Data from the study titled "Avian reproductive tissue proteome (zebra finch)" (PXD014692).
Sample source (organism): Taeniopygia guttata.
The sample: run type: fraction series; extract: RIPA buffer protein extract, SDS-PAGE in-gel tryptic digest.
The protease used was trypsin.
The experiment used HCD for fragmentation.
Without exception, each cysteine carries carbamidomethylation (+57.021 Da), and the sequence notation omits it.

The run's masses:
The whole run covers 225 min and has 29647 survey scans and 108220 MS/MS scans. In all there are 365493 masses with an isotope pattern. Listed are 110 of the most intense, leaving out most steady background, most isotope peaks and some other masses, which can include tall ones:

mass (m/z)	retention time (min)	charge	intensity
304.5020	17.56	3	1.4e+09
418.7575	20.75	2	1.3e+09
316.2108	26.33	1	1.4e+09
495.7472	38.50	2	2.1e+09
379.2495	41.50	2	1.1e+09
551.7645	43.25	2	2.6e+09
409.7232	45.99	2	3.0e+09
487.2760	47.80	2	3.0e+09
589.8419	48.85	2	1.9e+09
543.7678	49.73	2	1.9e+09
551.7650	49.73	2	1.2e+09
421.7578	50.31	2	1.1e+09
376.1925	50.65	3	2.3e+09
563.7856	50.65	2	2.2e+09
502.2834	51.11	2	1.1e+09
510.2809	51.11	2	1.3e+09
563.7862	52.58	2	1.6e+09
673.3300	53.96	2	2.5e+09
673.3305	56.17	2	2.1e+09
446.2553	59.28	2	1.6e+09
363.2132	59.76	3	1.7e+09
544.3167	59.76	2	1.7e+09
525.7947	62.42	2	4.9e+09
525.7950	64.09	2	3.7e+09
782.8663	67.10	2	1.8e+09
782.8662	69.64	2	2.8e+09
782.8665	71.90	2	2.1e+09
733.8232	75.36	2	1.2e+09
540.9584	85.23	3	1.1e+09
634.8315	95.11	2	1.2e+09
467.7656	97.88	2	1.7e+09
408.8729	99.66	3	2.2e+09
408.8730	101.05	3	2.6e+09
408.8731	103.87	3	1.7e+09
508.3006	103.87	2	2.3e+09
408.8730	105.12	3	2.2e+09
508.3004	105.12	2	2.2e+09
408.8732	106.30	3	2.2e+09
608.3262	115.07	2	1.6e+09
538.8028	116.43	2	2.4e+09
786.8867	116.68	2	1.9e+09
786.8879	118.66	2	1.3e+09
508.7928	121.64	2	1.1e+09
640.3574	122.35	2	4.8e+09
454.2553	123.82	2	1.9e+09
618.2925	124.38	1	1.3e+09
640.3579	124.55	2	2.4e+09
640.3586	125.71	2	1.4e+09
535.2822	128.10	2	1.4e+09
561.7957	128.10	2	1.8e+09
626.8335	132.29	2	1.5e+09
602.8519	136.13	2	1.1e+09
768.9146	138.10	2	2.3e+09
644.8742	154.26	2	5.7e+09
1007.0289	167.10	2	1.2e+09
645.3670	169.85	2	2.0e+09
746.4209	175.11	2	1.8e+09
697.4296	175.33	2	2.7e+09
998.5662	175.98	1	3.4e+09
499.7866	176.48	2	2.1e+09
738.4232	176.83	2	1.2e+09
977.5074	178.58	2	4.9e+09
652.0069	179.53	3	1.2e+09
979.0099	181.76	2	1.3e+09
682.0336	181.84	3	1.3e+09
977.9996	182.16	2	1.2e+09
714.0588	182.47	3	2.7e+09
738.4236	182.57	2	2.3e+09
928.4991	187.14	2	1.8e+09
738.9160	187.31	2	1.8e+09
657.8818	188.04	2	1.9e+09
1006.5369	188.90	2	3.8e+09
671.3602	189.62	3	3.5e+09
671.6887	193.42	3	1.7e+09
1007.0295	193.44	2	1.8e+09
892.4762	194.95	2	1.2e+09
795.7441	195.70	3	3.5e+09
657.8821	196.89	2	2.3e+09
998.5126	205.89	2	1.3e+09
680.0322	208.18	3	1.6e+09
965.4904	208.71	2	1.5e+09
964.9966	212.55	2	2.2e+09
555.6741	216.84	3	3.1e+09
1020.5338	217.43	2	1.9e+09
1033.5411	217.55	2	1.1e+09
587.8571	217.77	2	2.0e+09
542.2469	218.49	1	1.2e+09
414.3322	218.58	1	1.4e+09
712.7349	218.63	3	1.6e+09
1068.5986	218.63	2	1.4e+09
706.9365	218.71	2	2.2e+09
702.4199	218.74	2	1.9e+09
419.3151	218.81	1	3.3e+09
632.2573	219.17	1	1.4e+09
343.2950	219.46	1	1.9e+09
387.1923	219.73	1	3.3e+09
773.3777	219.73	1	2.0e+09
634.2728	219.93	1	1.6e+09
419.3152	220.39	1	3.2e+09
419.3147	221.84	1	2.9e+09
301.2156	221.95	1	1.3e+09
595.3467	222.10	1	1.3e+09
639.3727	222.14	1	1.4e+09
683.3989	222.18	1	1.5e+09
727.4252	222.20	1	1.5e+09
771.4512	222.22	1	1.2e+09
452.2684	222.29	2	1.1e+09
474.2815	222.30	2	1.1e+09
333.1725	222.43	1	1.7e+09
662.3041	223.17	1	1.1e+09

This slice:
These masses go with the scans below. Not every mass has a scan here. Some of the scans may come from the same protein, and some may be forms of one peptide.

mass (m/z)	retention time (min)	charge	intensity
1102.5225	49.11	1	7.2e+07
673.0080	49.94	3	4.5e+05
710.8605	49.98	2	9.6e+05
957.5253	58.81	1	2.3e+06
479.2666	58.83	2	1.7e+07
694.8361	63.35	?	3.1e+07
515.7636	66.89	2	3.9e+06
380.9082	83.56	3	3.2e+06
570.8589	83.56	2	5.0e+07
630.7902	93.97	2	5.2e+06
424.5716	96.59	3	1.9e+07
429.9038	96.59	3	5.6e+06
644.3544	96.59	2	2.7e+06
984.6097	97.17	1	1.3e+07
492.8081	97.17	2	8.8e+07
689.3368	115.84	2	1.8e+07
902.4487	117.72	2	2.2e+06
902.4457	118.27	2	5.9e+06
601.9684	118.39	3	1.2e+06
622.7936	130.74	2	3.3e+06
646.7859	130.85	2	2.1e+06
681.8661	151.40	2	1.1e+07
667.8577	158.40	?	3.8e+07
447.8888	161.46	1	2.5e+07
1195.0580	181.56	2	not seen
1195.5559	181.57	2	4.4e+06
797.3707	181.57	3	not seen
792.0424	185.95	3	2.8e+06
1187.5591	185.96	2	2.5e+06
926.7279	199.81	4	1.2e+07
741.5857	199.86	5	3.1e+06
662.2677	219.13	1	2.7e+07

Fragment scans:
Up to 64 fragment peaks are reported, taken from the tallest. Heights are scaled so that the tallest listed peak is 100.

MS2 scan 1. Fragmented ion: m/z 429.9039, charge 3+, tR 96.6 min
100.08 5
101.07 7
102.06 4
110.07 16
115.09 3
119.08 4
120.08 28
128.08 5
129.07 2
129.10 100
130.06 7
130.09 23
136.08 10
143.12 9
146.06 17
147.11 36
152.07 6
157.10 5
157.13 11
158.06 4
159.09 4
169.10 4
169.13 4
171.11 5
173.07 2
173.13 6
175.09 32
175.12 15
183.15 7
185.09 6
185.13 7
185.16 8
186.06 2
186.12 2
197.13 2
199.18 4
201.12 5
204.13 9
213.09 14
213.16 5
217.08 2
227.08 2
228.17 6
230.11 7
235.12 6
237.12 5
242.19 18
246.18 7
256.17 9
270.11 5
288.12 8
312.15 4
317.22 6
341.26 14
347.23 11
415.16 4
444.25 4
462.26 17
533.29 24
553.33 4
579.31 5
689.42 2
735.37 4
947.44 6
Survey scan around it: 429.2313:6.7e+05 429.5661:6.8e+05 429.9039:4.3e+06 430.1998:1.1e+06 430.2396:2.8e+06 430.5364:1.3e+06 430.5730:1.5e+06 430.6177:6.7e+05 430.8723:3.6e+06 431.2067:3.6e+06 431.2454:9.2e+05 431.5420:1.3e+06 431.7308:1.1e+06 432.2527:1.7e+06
Candidates, best first:
1. LKVPDW(+15.99)ADTVK (90%)
From: Small ribosomal subunit protein eS19 (A0A674GDP2)
Identified fragments:
m/z 129.10: y1-H2O
m/z 130.09: y1-NH3
m/z 147.11: y1
m/z 159.09: imm. W
m/z 228.17: y2-H2O
m/z 242.19: b2
m/z 246.18: y2
m/z 270.11: int ADT-H2O
m/z 288.12: int ADT
m/z 312.15: int VPD
m/z 341.26: b3
m/z 347.23: y3
m/z 415.16: int PDW(+15.99)
m/z 444.25: y4-H2O
m/z 462.26: y4
m/z 533.29: y5
m/z 553.33: b5
m/z 735.37: y6
m/z 947.44: y8

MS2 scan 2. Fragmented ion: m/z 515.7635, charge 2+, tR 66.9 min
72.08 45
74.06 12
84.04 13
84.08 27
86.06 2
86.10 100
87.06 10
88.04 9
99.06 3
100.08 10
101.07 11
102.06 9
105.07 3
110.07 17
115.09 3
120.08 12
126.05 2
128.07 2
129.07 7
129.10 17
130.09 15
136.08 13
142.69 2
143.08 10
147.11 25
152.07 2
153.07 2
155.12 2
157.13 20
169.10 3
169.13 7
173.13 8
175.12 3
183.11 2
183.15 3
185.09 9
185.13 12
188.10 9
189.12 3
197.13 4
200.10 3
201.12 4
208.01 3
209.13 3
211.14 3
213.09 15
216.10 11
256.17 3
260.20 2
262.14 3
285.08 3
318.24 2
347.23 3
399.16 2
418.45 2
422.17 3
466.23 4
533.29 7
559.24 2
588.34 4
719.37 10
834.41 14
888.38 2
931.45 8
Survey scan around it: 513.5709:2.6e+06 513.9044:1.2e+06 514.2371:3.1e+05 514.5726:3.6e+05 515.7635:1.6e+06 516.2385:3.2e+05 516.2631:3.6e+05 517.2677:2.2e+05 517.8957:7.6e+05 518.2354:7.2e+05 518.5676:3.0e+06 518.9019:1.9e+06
Against scan 1, this peptide measures about 257.18 Da lighter. Recurring here: that scan's y1, y3 and y5.
Candidates, best first:
1. VPDWADTVK (99%)
From: Small ribosomal subunit protein eS19 (A0A674GDP2)
Identified fragments:
m/z 72.08: imm. V
m/z 74.06: imm. T
m/z 84.08: imm. K-NH3
m/z 88.04: imm. D
m/z 129.10: y1-H2O
m/z 130.09: y1-NH3
m/z 147.11: y1
m/z 169.13: a2
m/z 197.13: b2
m/z 347.23: y3
m/z 399.16: int PDW
m/z 466.23: y8 2+
m/z 533.29: y5
m/z 719.37: y6
m/z 931.45: y8

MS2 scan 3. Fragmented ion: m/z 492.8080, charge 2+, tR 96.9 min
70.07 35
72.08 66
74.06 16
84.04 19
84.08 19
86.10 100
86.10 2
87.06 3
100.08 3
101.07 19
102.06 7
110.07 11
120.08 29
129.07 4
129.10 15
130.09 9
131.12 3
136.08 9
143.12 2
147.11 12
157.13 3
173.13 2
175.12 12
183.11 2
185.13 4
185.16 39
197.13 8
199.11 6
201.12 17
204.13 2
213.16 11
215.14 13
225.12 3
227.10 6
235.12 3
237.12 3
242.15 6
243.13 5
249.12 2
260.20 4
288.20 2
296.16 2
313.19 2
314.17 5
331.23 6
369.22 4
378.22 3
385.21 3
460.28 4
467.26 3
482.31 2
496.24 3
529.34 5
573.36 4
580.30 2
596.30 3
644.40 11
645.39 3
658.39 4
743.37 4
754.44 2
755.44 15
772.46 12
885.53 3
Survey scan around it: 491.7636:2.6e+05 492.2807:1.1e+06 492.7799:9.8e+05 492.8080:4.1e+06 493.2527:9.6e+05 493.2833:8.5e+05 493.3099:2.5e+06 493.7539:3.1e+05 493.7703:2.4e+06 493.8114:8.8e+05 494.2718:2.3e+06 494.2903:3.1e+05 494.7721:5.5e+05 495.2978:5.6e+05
Candidates, best first:
1. VLQALEALK (99%)
From: Small ribosomal subunit protein eS19 (A0A674GDP2)
Identified fragments:
m/z 72.08: imm. V
m/z 84.04: imm. E-H2O
m/z 84.08: imm. K-NH3
m/z 86.10: imm. L/I
m/z 101.07: imm. Q
m/z 102.06: imm. E
m/z 129.10: y1-H2O
m/z 130.09: y1-NH3
m/z 147.11: y1
m/z 157.13: int AL-CO
m/z 185.13: int AL
m/z 185.16: a2
m/z 213.16: b2
m/z 215.14: int LE-CO
m/z 225.12: int LE-H2O
m/z 242.15: int LQ
m/z 243.13: int LE
m/z 260.20: y2
m/z 296.16: int ALE-H2O
m/z 313.19: int LQA
m/z 314.17: int ALE
m/z 331.23: y3
m/z 385.21: int ALEA
m/z 460.28: y4
m/z 573.36: y5
m/z 644.40: y6
m/z 754.44: y7-H2O
m/z 755.44: y7-NH3
m/z 772.46: y7

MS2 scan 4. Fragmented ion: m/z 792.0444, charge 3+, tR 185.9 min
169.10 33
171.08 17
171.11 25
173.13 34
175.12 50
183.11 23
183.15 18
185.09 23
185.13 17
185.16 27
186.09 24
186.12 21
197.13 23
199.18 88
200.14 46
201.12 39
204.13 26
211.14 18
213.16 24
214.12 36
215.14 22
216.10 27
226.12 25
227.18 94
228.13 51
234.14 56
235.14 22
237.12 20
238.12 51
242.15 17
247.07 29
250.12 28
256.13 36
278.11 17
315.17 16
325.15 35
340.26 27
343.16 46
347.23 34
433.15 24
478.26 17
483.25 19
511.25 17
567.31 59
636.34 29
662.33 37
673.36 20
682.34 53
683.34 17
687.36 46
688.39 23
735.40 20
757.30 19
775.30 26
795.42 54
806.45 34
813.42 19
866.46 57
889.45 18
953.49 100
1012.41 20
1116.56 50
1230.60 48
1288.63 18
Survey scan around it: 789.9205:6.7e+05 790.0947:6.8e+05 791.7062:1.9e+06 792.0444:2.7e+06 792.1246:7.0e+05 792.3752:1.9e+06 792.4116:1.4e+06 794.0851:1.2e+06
Candidates, best first:
1. MDWPSASPASINYSALDGYLSK picked at isotope +1 (99%)
From: YKT6 v-SNARE homolog (YKT6, A0A674GI50)
Identified fragments:
m/z 234.14: y2
m/z 238.12: int PSA-H2O
m/z 247.07: b2
m/z 256.13: int PSA
m/z 315.17: int SIN
m/z 343.16: int PSAS
m/z 347.23: y3
m/z 433.15: b3
m/z 483.25: int PASIN
m/z 511.25: int PSASPA
m/z 567.31: y5
m/z 682.34: y6
m/z 757.30: b7-H2O
m/z 775.30: b7
m/z 795.42: y7
m/z 866.46: y8
m/z 953.49: y9
m/z 1116.56: y10
m/z 1230.60: y11

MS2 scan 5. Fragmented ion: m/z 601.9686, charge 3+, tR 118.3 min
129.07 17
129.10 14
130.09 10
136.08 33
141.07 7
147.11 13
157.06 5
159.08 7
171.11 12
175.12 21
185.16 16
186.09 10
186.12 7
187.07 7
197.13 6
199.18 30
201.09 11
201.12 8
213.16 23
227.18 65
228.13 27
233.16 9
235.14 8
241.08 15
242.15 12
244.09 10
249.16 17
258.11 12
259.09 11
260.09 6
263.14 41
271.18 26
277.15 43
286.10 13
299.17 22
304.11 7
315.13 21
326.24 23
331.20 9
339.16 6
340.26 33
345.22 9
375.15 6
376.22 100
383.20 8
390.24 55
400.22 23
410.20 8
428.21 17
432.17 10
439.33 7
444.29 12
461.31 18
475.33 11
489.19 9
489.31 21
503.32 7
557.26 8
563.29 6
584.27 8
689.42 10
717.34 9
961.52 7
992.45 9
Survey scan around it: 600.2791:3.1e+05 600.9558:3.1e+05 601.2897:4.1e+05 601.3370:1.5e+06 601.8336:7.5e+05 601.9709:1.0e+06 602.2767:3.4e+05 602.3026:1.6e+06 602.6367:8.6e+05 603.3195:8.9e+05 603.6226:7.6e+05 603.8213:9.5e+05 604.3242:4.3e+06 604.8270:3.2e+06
Candidates, best first:
1. SDGLAGVVIADNEYPQR (90%)
From: YKT6 v-SNARE homolog (YKT6, A0A674GI50)
Identified fragments:
m/z 136.08: imm. Y
m/z 175.12: y1
m/z 260.09: b3
m/z 400.22: y3
m/z 563.29: y4
m/z 992.45: y8

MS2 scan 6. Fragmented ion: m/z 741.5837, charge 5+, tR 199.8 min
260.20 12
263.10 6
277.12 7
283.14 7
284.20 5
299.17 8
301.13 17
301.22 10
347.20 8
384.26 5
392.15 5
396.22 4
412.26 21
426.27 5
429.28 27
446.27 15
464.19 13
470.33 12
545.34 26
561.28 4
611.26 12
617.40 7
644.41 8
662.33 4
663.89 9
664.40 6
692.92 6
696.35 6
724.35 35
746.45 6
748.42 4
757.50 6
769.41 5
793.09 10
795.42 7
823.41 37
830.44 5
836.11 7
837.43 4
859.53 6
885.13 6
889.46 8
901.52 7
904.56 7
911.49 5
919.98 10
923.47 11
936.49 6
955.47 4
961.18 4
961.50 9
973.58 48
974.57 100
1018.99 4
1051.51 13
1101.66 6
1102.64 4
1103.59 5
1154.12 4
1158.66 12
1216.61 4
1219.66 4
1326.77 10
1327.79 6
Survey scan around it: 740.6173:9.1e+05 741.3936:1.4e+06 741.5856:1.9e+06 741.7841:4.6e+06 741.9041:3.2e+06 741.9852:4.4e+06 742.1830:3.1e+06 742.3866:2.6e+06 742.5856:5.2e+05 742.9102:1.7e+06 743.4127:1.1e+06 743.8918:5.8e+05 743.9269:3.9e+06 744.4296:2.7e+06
Candidates, best first:
1. YHYFLVLDFEATCDKPQIHPQEIIEFPILK (99%)
From: ERI1 exoribonuclease 3 (ERI3, A0A674HRW8)
Identified fragments:
m/z 260.20: y2
m/z 301.13: b2
m/z 392.15: int DFE
m/z 464.19: b3
m/z 470.33: y4
m/z 561.28: int HYFL
m/z 611.26: b4
m/z 617.40: y5
m/z 663.89: y11 2+
m/z 724.35: b5
m/z 746.45: y6
m/z 769.41: y19 3+
m/z 793.09: y20 3+
m/z 795.42: a6
m/z 823.41: b6
m/z 836.11: y21 3+
m/z 859.53: y7
m/z 885.13: y22 3+
m/z 901.52: y15 2+
m/z 923.47: y23 3+
m/z 936.49: b7
m/z 961.18: y24 3+
m/z 1051.51: b8
m/z 1101.66: y9
m/z 1326.77: y11

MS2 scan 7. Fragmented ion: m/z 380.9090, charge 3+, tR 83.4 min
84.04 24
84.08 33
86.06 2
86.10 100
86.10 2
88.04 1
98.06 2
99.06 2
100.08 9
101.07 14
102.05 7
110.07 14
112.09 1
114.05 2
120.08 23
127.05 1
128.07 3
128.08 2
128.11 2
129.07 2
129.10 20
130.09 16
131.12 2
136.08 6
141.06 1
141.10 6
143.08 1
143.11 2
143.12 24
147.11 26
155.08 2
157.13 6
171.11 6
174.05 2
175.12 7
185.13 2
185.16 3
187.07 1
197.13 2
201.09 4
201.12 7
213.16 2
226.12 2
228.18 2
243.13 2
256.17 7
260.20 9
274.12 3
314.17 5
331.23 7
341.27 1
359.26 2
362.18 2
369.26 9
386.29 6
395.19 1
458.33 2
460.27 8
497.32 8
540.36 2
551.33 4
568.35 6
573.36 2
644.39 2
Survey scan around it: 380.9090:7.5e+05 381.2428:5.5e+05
Against scan 3, the neutral mass is about 156.10 Da heavier. Shared peaks include scan 3's y1, y2, y3, y4, y5 and y6. Moved by the same mass: scan 3's b2 to 369.26 (b3 here).
Candidates, best first:
1. RVLQALEALK (99%)
From: Small ribosomal subunit protein eS19 (A0A674GDP2)
Identified fragments:
m/z 84.04: imm. E-H2O
m/z 84.08: imm. K-NH3
m/z 86.10: imm. L/I
m/z 101.07: imm. Q
m/z 102.05: imm. E
m/z 112.09: imm. R-NH3
m/z 120.08: b2-NH3 2+
m/z 129.10: y1-H2O
m/z 130.09: y1-NH3
m/z 147.11: y1
m/z 157.13: int AL-CO
m/z 185.13: int AL
m/z 185.16: int VL-CO
m/z 201.09: int EA
m/z 213.16: int VL
m/z 228.18: a2
m/z 243.13: int LE
m/z 256.17: b2
m/z 260.20: y2
m/z 314.17: int ALE
m/z 331.23: y3
m/z 341.27: a3
m/z 369.26: b3
m/z 460.27: y4
m/z 497.32: b4
m/z 540.36: a5
m/z 551.33: b5-NH3
m/z 568.35: b5
m/z 573.36: y5
m/z 644.39: y6

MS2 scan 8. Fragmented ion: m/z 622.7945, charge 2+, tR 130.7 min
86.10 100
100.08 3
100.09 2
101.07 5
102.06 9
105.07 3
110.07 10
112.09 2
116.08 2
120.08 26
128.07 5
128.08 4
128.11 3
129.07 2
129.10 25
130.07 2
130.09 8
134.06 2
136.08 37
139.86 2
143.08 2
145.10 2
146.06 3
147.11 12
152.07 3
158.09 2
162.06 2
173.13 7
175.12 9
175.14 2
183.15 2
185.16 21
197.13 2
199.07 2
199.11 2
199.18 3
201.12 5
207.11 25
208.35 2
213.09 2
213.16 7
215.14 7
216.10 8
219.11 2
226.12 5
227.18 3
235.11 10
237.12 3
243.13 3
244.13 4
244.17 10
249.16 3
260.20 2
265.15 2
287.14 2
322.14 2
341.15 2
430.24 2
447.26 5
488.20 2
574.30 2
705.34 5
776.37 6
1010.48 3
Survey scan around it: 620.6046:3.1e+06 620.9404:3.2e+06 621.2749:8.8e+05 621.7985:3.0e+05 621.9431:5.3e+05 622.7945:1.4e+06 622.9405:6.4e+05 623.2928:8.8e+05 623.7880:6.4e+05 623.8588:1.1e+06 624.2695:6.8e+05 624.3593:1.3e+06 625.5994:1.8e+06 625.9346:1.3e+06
Candidates, best first:
1. AYSFAMGSWPK (99%)
From: ERI1 exoribonuclease 3 (ERI3, A0A674HRW8)
Identified fragments:
m/z 120.08: imm. F
m/z 129.10: y1-H2O
m/z 130.09: y1-NH3
m/z 136.08: imm. Y
m/z 147.11: y1
m/z 207.11: a2
m/z 235.11: b2
m/z 244.17: y2
m/z 322.14: b3
m/z 430.24: y3
m/z 574.30: y5
m/z 705.34: y6
m/z 776.37: y7
m/z 1010.48: y9

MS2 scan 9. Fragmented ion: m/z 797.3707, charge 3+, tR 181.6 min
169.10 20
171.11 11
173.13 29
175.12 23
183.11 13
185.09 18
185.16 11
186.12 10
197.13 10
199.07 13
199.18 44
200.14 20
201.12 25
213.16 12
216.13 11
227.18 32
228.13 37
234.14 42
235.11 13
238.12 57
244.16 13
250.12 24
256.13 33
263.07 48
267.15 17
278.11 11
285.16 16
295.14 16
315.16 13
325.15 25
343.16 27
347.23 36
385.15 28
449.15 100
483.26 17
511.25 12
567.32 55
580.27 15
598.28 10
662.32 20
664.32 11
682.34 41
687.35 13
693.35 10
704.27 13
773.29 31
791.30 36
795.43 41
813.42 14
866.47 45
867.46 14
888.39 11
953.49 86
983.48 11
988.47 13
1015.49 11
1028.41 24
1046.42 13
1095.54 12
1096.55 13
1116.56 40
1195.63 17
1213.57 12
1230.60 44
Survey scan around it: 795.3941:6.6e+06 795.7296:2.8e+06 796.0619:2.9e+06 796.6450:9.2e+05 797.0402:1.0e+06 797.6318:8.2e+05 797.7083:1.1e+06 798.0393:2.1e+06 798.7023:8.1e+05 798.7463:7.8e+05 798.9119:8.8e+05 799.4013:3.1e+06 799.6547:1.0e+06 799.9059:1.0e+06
Candidates, best first:
1. M(+15.99)DWPSASPASINYSALDGYLSK picked at isotope +1 (98%)
From: YKT6 v-SNARE homolog (YKT6, A0A674GI50)
Identified fragments:
m/z 169.10: int PA
m/z 173.13: int SI-CO
m/z 183.11: int SI-H2O
m/z 185.09: int PS
m/z 199.07: b2-CH4SO
m/z 200.14: int IN-CO
m/z 201.12: int SI
m/z 216.13: y2-H2O
m/z 228.13: int IN
m/z 234.14: y2
m/z 238.12: int PSA-H2O
m/z 250.12: int NY-CO
m/z 256.13: int PSA
m/z 263.07: b2
m/z 278.11: int NY
m/z 315.16: int SIN
m/z 343.16: int PSAS
m/z 347.23: y3
m/z 385.15: b3-CH4SO
m/z 449.15: b3
m/z 483.26: int PASIN
m/z 511.25: int PSASPA
m/z 567.32: y5
m/z 682.34: y6
m/z 704.27: b6
m/z 773.29: b7-H2O
m/z 791.30: b7
m/z 795.43: y7
m/z 866.47: y8
m/z 953.49: y9
m/z 1028.41: b10-H2O
m/z 1046.42: b10
m/z 1116.56: y10
m/z 1213.57: y11-NH3
m/z 1230.60: y11

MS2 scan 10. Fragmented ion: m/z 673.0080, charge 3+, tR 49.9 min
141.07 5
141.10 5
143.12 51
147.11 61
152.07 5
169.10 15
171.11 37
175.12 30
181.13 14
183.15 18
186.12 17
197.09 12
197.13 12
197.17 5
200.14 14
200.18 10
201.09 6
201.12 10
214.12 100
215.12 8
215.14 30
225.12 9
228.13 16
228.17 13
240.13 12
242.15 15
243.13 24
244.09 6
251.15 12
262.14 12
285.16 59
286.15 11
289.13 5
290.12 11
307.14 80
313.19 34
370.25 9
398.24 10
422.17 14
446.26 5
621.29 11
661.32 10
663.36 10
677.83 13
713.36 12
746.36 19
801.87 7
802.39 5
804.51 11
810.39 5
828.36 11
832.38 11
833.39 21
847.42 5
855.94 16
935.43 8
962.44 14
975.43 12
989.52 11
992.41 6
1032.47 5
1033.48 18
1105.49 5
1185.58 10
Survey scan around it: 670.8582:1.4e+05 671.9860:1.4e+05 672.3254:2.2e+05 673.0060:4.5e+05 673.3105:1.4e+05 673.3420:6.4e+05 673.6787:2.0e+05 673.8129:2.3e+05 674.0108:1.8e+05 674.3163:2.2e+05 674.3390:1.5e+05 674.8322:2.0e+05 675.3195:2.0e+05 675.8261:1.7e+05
Candidates, best first:
1. GLNLQHIGRPHSGIDDCK (99%)
From: ERI1 exoribonuclease 3 (ERI3, A0A674HRW8)
Identified fragments:
m/z 143.12: a2
m/z 147.11: y1
m/z 171.11: b2
m/z 285.16: b3
m/z 289.13: y2-H2O
m/z 290.12: y2-NH3
m/z 307.14: y2
m/z 370.25: a4
m/z 398.24: b4
m/z 422.17: y3
m/z 621.29: y11 2+
m/z 663.36: b6
m/z 677.83: y12 2+
m/z 746.36: y13 2+
m/z 801.87: y14-NH3 2+
m/z 810.39: y14 2+
m/z 847.42: b16-NH3 2+
m/z 855.94: b16 2+

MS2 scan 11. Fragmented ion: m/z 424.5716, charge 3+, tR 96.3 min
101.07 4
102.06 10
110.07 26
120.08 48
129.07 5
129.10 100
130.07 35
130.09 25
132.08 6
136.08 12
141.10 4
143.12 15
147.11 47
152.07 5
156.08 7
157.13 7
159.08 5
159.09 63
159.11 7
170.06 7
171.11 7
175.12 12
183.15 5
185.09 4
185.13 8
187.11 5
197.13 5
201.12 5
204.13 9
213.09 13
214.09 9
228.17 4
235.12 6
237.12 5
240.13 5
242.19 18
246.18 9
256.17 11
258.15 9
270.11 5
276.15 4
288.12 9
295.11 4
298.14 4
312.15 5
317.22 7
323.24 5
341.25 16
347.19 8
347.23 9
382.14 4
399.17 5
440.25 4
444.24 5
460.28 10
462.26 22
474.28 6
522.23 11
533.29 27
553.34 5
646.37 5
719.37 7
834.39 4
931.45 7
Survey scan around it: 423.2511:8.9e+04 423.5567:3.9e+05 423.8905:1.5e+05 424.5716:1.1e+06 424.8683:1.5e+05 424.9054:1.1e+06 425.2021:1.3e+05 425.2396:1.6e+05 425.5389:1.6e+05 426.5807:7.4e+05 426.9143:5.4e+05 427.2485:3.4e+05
Compared with scan 1, this peptide measures about 16.00 Da lighter. Shared peaks include scan 1's b2, b3, b5, y1, y2, y3, y4 and y5. Moved by the same mass: that scan's y6 to 719.37, y8 to 931.45.
Candidates, best first:
1. LKVPDWADTVK (99%)
From: Small ribosomal subunit protein eS19 (A0A674GDP2)
Identified fragments:
m/z 129.10: y1-H2O
m/z 130.09: y1-NH3
m/z 147.11: y1
m/z 159.09: imm. W
m/z 228.17: y2-H2O
m/z 242.19: b2
m/z 246.18: y2
m/z 258.15: y5-H2O 2+
m/z 270.11: int ADT-H2O
m/z 288.12: int ADT
m/z 312.15: int VPD
m/z 323.24: b3-H2O
m/z 341.25: b3
m/z 347.23: y3
m/z 399.17: int PDW
m/z 440.25: int KVPD
m/z 444.24: y4-H2O
m/z 462.26: y4
m/z 533.29: y5
m/z 553.34: b5
m/z 719.37: y6
m/z 834.39: y7
m/z 931.45: y8

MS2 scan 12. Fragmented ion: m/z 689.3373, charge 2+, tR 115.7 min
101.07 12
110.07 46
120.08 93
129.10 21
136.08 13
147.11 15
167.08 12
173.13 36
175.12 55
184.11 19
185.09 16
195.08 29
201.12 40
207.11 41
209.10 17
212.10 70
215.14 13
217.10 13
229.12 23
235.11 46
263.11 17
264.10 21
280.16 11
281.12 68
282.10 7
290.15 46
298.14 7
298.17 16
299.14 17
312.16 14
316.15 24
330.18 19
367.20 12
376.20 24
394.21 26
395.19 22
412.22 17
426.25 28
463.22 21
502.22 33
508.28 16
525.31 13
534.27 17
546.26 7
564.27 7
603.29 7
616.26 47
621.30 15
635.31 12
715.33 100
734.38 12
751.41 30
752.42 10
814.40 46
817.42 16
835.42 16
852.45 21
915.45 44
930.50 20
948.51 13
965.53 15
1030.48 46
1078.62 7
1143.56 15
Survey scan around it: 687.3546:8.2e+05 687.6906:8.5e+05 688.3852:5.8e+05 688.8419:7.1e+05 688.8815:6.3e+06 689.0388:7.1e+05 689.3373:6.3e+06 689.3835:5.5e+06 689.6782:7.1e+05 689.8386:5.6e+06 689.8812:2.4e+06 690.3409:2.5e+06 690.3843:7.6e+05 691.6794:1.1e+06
Candidates, best first:
1. FSLDTVVNPDDR (99%)
From: Iron-sulfur cluster assembly 2 homolog, mitochondrial (B5FY24)
Identified fragments:
m/z 120.08: imm. F
m/z 173.13: int SL-CO
m/z 175.12: y1
m/z 184.11: int NP-CO
m/z 201.12: int SL
m/z 207.11: a2
m/z 212.10: int NP
m/z 217.10: b2-H2O
m/z 229.12: int LD
m/z 235.11: b2
m/z 290.15: y2
m/z 298.14: int SLD-H2O
m/z 316.15: int SLD
m/z 330.18: b3-H2O
m/z 463.22: b4
m/z 502.22: y4
m/z 546.26: b5-H2O
m/z 564.27: b5
m/z 616.26: y5
m/z 715.33: y6
m/z 814.40: y7
m/z 915.45: y8
m/z 1030.48: y9
m/z 1143.56: y10

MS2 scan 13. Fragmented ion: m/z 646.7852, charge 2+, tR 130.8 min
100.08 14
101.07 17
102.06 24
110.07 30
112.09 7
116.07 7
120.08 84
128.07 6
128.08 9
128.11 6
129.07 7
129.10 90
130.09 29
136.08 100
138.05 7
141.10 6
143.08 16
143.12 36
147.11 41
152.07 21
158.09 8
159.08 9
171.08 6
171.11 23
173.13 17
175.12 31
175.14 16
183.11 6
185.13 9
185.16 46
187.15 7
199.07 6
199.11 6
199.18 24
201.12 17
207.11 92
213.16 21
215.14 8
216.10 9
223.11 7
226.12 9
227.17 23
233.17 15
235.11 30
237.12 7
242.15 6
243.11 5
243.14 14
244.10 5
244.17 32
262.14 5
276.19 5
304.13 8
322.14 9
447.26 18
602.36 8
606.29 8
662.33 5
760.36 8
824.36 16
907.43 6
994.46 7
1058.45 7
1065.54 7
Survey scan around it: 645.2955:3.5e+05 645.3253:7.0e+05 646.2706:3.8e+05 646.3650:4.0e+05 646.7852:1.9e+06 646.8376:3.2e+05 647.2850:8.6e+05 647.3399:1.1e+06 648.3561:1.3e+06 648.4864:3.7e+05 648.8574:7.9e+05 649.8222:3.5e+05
Compared with scan 8, this peptide measures about 47.98 Da heavier. Shared peaks include scan 8's b2, b3, y1 and y2. Shifted by that mass: that scan's y7 to 824.36, y9 to 1058.45.
Candidates, best first:
1. AYSFAM(+15.99)GSW(+31.99)PK (85%)
2. none of these (15%)
From: ERI1 exoribonuclease 3 (ERI3, A0A674HRW8)
Identified fragments:
m/z 120.08: imm. F
m/z 129.10: y1-H2O
m/z 130.09: y1-NH3
m/z 136.08: imm. Y
m/z 147.11: y1
m/z 207.11: a2
m/z 235.11: b2
m/z 244.17: y2
m/z 304.13: b3-H2O
m/z 322.14: b3
m/z 606.29: y5
m/z 760.36: y7-CH4SO
m/z 824.36: y7
m/z 907.43: y8-CH4SO
m/z 994.46: y9-CH4SO
m/z 1058.45: y9

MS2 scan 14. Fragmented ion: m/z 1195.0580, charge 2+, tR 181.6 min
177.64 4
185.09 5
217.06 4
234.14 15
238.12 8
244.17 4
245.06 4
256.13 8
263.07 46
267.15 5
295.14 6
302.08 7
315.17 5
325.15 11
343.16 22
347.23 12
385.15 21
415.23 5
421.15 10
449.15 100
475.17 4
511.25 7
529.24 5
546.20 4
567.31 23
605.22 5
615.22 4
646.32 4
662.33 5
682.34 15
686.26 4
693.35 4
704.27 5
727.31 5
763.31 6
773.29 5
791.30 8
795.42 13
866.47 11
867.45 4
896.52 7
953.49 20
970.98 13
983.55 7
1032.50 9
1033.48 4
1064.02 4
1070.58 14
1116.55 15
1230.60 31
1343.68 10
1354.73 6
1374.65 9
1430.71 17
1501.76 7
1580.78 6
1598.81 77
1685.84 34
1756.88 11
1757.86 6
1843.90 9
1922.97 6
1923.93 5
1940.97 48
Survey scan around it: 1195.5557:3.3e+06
Candidates, best first:
1. M(+15.99)DWPSASPASINYSALDGYLSK (99%)
From: YKT6 v-SNARE homolog (YKT6, A0A674GI50)
Identified fragments:
m/z 185.09: int PS
m/z 234.14: y2
m/z 238.12: int PSA-H2O
m/z 245.06: b2-H2O
m/z 256.13: int PSA
m/z 263.07: b2
m/z 315.17: int SIN
m/z 343.16: int PSAS
m/z 347.23: y3
m/z 385.15: b3-CH4SO
m/z 421.15: a3
m/z 449.15: b3
m/z 546.20: b4
m/z 567.31: y5
m/z 615.22: b5-H2O
m/z 646.32: int PASINY
m/z 682.34: y6
m/z 686.26: b6-H2O
m/z 704.27: b6
m/z 727.31: b7-CH4SO
m/z 763.31: a7
m/z 773.29: b7-H2O
m/z 791.30: b7
m/z 795.42: y7
m/z 866.47: y8
m/z 953.49: y9
m/z 970.98: y19 2+
m/z 1064.02: y20 2+
m/z 1116.55: y10
m/z 1230.60: y11
m/z 1343.68: y12
m/z 1430.71: y13
m/z 1501.76: y14
m/z 1598.81: y15
m/z 1685.84: y16
m/z 1756.88: y17
m/z 1843.90: y18
m/z 1923.93: y19-NH3
m/z 1940.97: y19

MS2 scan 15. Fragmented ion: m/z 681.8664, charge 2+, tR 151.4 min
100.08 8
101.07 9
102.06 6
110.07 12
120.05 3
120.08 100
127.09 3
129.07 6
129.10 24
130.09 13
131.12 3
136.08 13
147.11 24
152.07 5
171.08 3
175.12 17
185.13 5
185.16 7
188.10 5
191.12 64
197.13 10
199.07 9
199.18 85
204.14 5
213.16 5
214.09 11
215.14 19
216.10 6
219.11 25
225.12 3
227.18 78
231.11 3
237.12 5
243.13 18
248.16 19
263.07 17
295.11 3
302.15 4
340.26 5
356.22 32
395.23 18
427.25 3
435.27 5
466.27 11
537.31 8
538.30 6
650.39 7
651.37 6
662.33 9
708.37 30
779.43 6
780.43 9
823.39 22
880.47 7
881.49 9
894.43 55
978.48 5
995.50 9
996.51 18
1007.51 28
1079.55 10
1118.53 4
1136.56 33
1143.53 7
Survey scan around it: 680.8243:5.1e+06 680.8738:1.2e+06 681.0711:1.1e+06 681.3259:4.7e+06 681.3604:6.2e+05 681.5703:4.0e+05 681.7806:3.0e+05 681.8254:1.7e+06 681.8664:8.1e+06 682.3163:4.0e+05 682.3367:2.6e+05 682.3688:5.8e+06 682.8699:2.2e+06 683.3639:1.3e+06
Candidates, best first:
1. LLEIADGSEFLR (99%)
From: Iron-sulfur cluster assembly 2 homolog, mitochondrial (B5FY24)
Identified fragments:
m/z 102.06: imm. E
m/z 120.08: imm. F
m/z 175.12: y1
m/z 185.13: int IA
m/z 199.18: a2
m/z 215.14: int LE-CO
m/z 225.12: int LE-H2O
m/z 227.18: b2
m/z 243.13: int LE
m/z 356.22: b3
m/z 427.25: int LEIA
m/z 435.27: y3
m/z 708.37: y6
m/z 823.39: y7
m/z 894.43: y8
m/z 1007.51: y9
m/z 1136.56: y10
Probably mixed in: AFM(+15.99)DTELAAFTK/2 at m/z 680.82, with y1 147.11, b2 219.11, y2 248.16, y3 395.23, y4 466.27, y5 537.31, y6 650.39, y7 779.43, y8 880.47, y9 995.50

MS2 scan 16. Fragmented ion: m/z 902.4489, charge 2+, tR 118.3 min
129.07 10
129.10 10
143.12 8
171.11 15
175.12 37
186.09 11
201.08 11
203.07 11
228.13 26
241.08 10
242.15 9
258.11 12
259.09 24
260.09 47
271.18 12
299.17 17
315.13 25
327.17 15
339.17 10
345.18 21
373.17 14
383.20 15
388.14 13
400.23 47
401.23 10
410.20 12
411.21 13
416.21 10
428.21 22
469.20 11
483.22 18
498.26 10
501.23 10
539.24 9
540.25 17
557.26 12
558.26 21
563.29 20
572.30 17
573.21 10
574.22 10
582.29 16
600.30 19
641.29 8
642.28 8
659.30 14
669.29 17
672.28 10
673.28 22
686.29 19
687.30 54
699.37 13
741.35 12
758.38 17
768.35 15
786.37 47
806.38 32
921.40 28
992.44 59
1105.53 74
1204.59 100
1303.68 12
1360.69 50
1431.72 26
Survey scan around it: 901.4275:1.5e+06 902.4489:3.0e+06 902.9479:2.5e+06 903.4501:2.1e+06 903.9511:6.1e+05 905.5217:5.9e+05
The same neutral mass as scan 5, in a different charge state and at about the same time. Recurring here: that scan's b3, y1, y3, y4 and y8.
Candidates, best first:
1. SDGLAGVVIADNEYPQR (99%)
From: YKT6 v-SNARE homolog (YKT6, A0A674GI50)
Identified fragments:
m/z 129.07: int AG
m/z 143.12: int GL-CO
m/z 171.11: int GL
m/z 175.12: y1
m/z 203.07: b2
m/z 228.13: int AGV
m/z 242.15: int GLA
m/z 260.09: b3
m/z 299.17: int GLAG
m/z 345.18: a4
m/z 373.17: b4
m/z 383.20: y3-NH3
m/z 400.23: y3
m/z 483.22: b6-H2O
m/z 501.23: b6
m/z 563.29: y4
m/z 572.30: a7
m/z 582.29: b7-H2O
m/z 600.30: b7
m/z 699.37: b8
m/z 806.38: y6
m/z 921.40: y7
m/z 992.44: y8
m/z 1105.53: y9
m/z 1204.59: y10
m/z 1303.68: y11
m/z 1360.69: y12
m/z 1431.72: y13

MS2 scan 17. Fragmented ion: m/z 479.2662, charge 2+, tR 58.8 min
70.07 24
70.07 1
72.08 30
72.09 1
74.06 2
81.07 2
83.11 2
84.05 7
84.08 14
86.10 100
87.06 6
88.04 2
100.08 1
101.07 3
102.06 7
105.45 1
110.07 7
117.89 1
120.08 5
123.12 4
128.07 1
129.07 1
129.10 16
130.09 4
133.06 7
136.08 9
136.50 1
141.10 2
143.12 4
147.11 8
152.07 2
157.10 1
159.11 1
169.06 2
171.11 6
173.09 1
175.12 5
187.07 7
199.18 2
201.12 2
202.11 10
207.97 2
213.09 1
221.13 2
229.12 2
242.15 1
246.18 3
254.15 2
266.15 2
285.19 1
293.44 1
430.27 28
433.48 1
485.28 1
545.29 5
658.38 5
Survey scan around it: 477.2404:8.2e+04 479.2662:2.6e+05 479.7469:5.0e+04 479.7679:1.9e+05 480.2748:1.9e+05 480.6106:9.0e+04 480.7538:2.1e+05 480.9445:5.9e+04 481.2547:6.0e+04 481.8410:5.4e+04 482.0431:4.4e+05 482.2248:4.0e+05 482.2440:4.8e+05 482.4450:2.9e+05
Candidates, best first:
1. EGLLDPSVK (99%)
From: ERI1 exoribonuclease 3 (ERI3, A0A674HRW8)
Identified fragments:
m/z 70.07: imm. P
m/z 72.08: imm. V
m/z 84.05: imm. E-H2O
m/z 84.08: imm. K-NH3
m/z 86.10: imm. L/I
m/z 88.04: imm. D
m/z 102.06: a1
m/z 129.10: y1-H2O
m/z 130.09: y1-NH3
m/z 143.12: int GL-CO
m/z 147.11: y1
m/z 169.06: b2-H2O
m/z 171.11: int GL
m/z 187.07: b2
m/z 201.12: int LD-CO
m/z 213.09: int DP
m/z 229.12: int LD
m/z 246.18: y2
m/z 430.27: y4
m/z 545.29: y5
m/z 658.38: y6

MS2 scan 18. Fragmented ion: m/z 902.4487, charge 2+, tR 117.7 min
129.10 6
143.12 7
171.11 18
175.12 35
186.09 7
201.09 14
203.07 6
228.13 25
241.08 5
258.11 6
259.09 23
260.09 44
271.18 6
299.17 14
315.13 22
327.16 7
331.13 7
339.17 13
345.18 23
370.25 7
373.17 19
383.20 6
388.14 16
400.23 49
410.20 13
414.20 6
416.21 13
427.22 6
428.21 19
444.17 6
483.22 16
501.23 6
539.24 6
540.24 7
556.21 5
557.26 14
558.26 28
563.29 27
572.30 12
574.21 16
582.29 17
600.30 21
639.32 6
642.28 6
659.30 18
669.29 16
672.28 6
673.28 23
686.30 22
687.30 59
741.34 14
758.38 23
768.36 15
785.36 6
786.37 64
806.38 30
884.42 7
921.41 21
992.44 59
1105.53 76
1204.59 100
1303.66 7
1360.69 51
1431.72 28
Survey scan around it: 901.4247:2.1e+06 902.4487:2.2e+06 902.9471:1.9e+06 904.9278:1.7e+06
The same precursor as scan 16. The peaks in common include scan 16's y6, y7, y8, y9, y10, y11, y12 and y13.
Candidates, best first:
1. SDGLAGVVIADNEYPQR (99%)
From: YKT6 v-SNARE homolog (YKT6, A0A674GI50)
Identified fragments:
m/z 143.12: int GL-CO
m/z 171.11: int GL
m/z 175.12: y1
m/z 203.07: b2
m/z 228.13: int AGV
m/z 260.09: b3
m/z 299.17: int GLAG
m/z 345.18: a4
m/z 373.17: b4
m/z 383.20: y3-NH3
m/z 400.23: y3
m/z 414.20: int IADN
m/z 483.22: b6-H2O
m/z 501.23: b6
m/z 563.29: y4
m/z 572.30: a7
m/z 582.29: b7-H2O
m/z 600.30: b7
m/z 806.38: y6
m/z 921.41: y7
m/z 992.44: y8
m/z 1105.53: y9
m/z 1204.59: y10
m/z 1303.66: y11
m/z 1360.69: y12
m/z 1431.72: y13

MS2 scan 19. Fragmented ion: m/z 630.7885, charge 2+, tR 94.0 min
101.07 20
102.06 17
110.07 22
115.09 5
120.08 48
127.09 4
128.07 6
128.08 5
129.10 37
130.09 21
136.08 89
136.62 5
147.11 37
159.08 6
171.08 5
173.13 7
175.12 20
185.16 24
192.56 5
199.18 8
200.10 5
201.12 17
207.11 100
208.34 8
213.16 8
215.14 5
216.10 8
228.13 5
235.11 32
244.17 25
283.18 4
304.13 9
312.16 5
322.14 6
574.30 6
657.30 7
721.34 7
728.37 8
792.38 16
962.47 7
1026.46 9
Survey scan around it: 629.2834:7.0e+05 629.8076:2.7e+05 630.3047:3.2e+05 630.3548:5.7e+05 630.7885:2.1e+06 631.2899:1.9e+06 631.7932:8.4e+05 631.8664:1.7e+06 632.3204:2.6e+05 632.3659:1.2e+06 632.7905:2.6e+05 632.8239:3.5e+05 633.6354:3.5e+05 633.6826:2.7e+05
Relative to scan 8, this peptide measures about 15.99 Da heavier. Recurring here: that scan's b2, b3, y1, y2 and y5. Moved by the same mass: that scan's y6 to 721.34, y7 to 792.38, y9 to 1026.46.
Candidates, best first:
1. AYSFAM(+15.99)GSWPK (99%)
From: ERI1 exoribonuclease 3 (ERI3, A0A674HRW8)
Identified fragments:
m/z 120.08: imm. F
m/z 129.10: y1-H2O
m/z 130.09: y1-NH3
m/z 136.08: imm. Y
m/z 147.11: y1
m/z 207.11: a2
m/z 235.11: b2
m/z 244.17: y2
m/z 304.13: b3-H2O
m/z 322.14: b3
m/z 574.30: y5
m/z 721.34: y6
m/z 728.37: y7-CH4SO
m/z 792.38: y7
m/z 962.47: y9-CH4SO
m/z 1026.46: y9

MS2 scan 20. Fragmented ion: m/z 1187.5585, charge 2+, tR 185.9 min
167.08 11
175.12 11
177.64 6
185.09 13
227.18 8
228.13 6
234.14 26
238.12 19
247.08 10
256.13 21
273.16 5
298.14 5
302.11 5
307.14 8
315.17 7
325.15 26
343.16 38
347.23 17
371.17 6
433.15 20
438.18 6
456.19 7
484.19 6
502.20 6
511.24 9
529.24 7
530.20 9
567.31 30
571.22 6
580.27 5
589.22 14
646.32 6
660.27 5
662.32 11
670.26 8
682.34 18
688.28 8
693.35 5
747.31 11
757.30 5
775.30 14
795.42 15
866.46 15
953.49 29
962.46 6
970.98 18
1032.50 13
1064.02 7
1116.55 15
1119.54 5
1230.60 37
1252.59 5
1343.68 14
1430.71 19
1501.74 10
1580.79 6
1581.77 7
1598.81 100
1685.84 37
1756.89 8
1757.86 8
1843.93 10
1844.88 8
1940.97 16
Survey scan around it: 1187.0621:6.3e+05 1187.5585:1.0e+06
Candidates, best first:
1. MDWPSASPASINYSALDGYLSK picked at isotope +1 (99%)
From: YKT6 v-SNARE homolog (YKT6, A0A674GI50)
Identified fragments:
m/z 167.08: int PS-H2O
m/z 185.09: int PS
m/z 228.13: int IN
m/z 234.14: y2
m/z 238.12: int PSA-H2O
m/z 247.08: b2
m/z 256.13: int PSA
m/z 302.11: int DW
m/z 315.17: int SIN
m/z 343.16: int PSAS
m/z 347.23: y3
m/z 371.17: int WPS
m/z 433.15: b3
m/z 530.20: b4
m/z 567.31: y5
m/z 646.32: int PASINY
m/z 670.26: b6-H2O
m/z 682.34: y6
m/z 688.28: b6
m/z 747.31: a7
m/z 757.30: b7-H2O
m/z 775.30: b7
m/z 795.42: y7
m/z 866.46: y8
m/z 953.49: y9
m/z 962.46: y19-NH3 2+
m/z 970.98: y19 2+
m/z 1064.02: y20 2+
m/z 1116.55: y10
m/z 1230.60: y11
m/z 1343.68: y12
m/z 1430.71: y13
m/z 1501.74: y14
m/z 1580.79: y15-H2O
m/z 1581.77: y15-NH3
m/z 1598.81: y15
m/z 1685.84: y16
m/z 1756.89: y17
m/z 1940.97: y19

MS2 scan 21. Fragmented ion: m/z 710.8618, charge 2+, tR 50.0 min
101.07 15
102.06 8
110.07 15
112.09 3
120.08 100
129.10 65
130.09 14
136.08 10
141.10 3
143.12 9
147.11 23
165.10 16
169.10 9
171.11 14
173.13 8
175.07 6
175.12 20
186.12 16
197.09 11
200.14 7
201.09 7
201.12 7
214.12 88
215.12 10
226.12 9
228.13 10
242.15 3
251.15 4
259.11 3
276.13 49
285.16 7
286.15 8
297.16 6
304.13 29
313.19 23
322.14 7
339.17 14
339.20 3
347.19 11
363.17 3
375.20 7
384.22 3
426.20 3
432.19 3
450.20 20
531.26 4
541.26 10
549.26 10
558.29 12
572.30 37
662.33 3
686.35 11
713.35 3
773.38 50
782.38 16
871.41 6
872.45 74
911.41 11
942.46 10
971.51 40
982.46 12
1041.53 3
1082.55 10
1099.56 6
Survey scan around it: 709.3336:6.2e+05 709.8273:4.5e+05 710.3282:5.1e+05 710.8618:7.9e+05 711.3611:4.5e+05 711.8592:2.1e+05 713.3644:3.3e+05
Candidates, best first:
1. SSFQVVSNPQAEK (90%)
From: Iron-sulfur cluster assembly 2 homolog, mitochondrial (B5FY24)
Identified fragments:
m/z 101.07: imm. Q
m/z 102.06: imm. E
m/z 120.08: imm. F
m/z 129.10: y1-H2O
m/z 130.09: y1-NH3
m/z 147.11: y1
m/z 175.07: b2
m/z 200.14: int QV-CO
m/z 201.09: int AE
m/z 226.12: int PQ
m/z 228.13: int QV
m/z 276.13: int FQ
m/z 297.16: int PQA
m/z 304.13: b3-H2O
m/z 322.14: b3
m/z 347.19: y3
m/z 363.17: int SFQ
m/z 375.20: int FQV
m/z 426.20: int PQAE
m/z 450.20: b4
m/z 531.26: b5-H2O
m/z 549.26: b5
m/z 572.30: y5
m/z 686.35: y6
m/z 773.38: y7
m/z 872.45: y8
m/z 971.51: y9
m/z 1082.55: y10-NH3
m/z 1099.56: y10

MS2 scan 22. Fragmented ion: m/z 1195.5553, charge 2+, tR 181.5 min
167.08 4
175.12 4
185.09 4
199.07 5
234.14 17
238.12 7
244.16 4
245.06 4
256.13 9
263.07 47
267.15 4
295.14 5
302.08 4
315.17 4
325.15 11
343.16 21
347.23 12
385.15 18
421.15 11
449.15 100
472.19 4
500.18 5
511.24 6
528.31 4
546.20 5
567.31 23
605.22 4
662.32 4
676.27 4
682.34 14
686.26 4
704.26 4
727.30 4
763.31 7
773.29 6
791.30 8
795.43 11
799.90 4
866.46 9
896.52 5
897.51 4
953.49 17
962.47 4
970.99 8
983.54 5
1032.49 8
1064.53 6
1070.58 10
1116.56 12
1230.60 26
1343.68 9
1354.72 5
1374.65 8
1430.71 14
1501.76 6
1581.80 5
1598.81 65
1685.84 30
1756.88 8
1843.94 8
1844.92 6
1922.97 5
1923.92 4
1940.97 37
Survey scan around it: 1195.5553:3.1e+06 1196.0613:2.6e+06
Candidates, best first:
1. M(+15.99)DWPSASPASINYSALDGYLSK picked at isotope +1 (98%)
From: YKT6 v-SNARE homolog (YKT6, A0A674GI50)
Identified fragments:
m/z 167.08: int PS-H2O
m/z 185.09: int PS
m/z 199.07: b2-CH4SO
m/z 234.14: y2
m/z 238.12: int PSA-H2O
m/z 245.06: b2-H2O
m/z 256.13: int PSA
m/z 263.07: b2
m/z 315.17: int SIN
m/z 343.16: int PSAS
m/z 347.23: y3
m/z 385.15: b3-CH4SO
m/z 421.15: a3
m/z 449.15: b3
m/z 546.20: b4
m/z 567.31: y5
m/z 676.27: a6
m/z 682.34: y6
m/z 686.26: b6-H2O
m/z 704.26: b6
m/z 727.30: b7-CH4SO
m/z 763.31: a7
m/z 773.29: b7-H2O
m/z 791.30: b7
m/z 795.43: y7
m/z 799.90: y15 2+
m/z 866.46: y8
m/z 953.49: y9
m/z 962.47: y19-NH3 2+
m/z 970.99: y19 2+
m/z 1116.56: y10
m/z 1230.60: y11
m/z 1343.68: y12
m/z 1430.71: y13
m/z 1501.76: y14
m/z 1598.81: y15
m/z 1685.84: y16
m/z 1756.88: y17
m/z 1923.92: y19-NH3
m/z 1940.97: y19

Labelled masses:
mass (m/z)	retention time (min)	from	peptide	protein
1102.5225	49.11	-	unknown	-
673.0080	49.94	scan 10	GLNLQHIGRPHSGIDDCK	ERI3
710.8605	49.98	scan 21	SSFQVVSNPQAEK	Iron-sulfur cluster assembly 2 homolog, mitochondrial (B5FY24)
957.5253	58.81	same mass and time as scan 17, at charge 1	EGLLDPSVK	ERI3
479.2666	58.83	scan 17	EGLLDPSVK	ERI3
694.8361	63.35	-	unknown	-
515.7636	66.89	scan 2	VPDWADTVK	Small ribosomal subunit protein eS19 (A0A674GDP2)
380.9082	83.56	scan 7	RVLQALEALK	Small ribosomal subunit protein eS19 (A0A674GDP2)
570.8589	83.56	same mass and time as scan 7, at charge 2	RVLQALEALK	Small ribosomal subunit protein eS19 (A0A674GDP2)
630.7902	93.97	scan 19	AYSFAM(+15.99)GSWPK	ERI3
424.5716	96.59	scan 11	LKVPDWADTVK	Small ribosomal subunit protein eS19 (A0A674GDP2)
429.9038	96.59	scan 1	LKVPDW(+15.99)ADTVK	Small ribosomal subunit protein eS19 (A0A674GDP2)
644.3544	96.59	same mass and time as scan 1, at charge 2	LKVPDW(+15.99)ADTVK	Small ribosomal subunit protein eS19 (A0A674GDP2)
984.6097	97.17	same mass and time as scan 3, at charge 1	VLQALEALK	Small ribosomal subunit protein eS19 (A0A674GDP2)
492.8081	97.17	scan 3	VLQALEALK	Small ribosomal subunit protein eS19 (A0A674GDP2)
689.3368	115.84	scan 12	FSLDTVVNPDDR	Iron-sulfur cluster assembly 2 homolog, mitochondrial (B5FY24)
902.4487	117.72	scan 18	SDGLAGVVIADNEYPQR	YKT6
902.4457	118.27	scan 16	SDGLAGVVIADNEYPQR	YKT6
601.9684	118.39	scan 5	SDGLAGVVIADNEYPQR	YKT6
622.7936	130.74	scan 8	AYSFAMGSWPK	ERI3
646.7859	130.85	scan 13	AYSFAM(+15.99)GSW(+31.99)PK	ERI3
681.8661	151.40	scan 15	LLEIADGSEFLR	Iron-sulfur cluster assembly 2 homolog, mitochondrial (B5FY24)
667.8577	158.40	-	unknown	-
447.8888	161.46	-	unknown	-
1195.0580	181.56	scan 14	M(+15.99)DWPSASPASINYSALDGYLSK	YKT6
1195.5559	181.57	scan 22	M(+15.99)DWPSASPASINYSALDGYLSK picked at isotope +1	YKT6
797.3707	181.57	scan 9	M(+15.99)DWPSASPASINYSALDGYLSK picked at isotope +1	YKT6
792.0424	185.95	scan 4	MDWPSASPASINYSALDGYLSK picked at isotope +1	YKT6
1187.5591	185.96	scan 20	MDWPSASPASINYSALDGYLSK picked at isotope +1	YKT6
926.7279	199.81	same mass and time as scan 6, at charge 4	YHYFLVLDFEATCDKPQIHPQEIIEFPILK	ERI3
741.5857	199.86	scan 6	YHYFLVLDFEATCDKPQIHPQEIIEFPILK	ERI3
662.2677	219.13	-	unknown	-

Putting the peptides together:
- Scans 1, 2, 3, 7 and 11: 4 peptides of Small ribosomal subunit protein eS19 (A0A674GDP2). These scans cover residues 28-38 and 102-111 of its 234 residues.
- Scans 4, 5, 9, 14, 16, 18, 20 and 22: 2 peptides of YKT6 v-SNARE homolog (YKT6, A0A674GI50). These scans cover residues 72-88 and 108-129 of its 351 residues.
- Scans 6, 8, 10, 13, 17 and 19: 4 peptides of ERI1 exoribonuclease 3 (ERI3, A0A674HRW8). These scans cover residues 113-142, 201-209, 248-258 and 267-284 of its 307 residues.
- Scans 12, 15 and 21: 3 peptides of Iron-sulfur cluster assembly 2 homolog, mitochondrial (B5FY24). These scans cover residues 84-95, 110-121 and 154-166 of its 178 residues.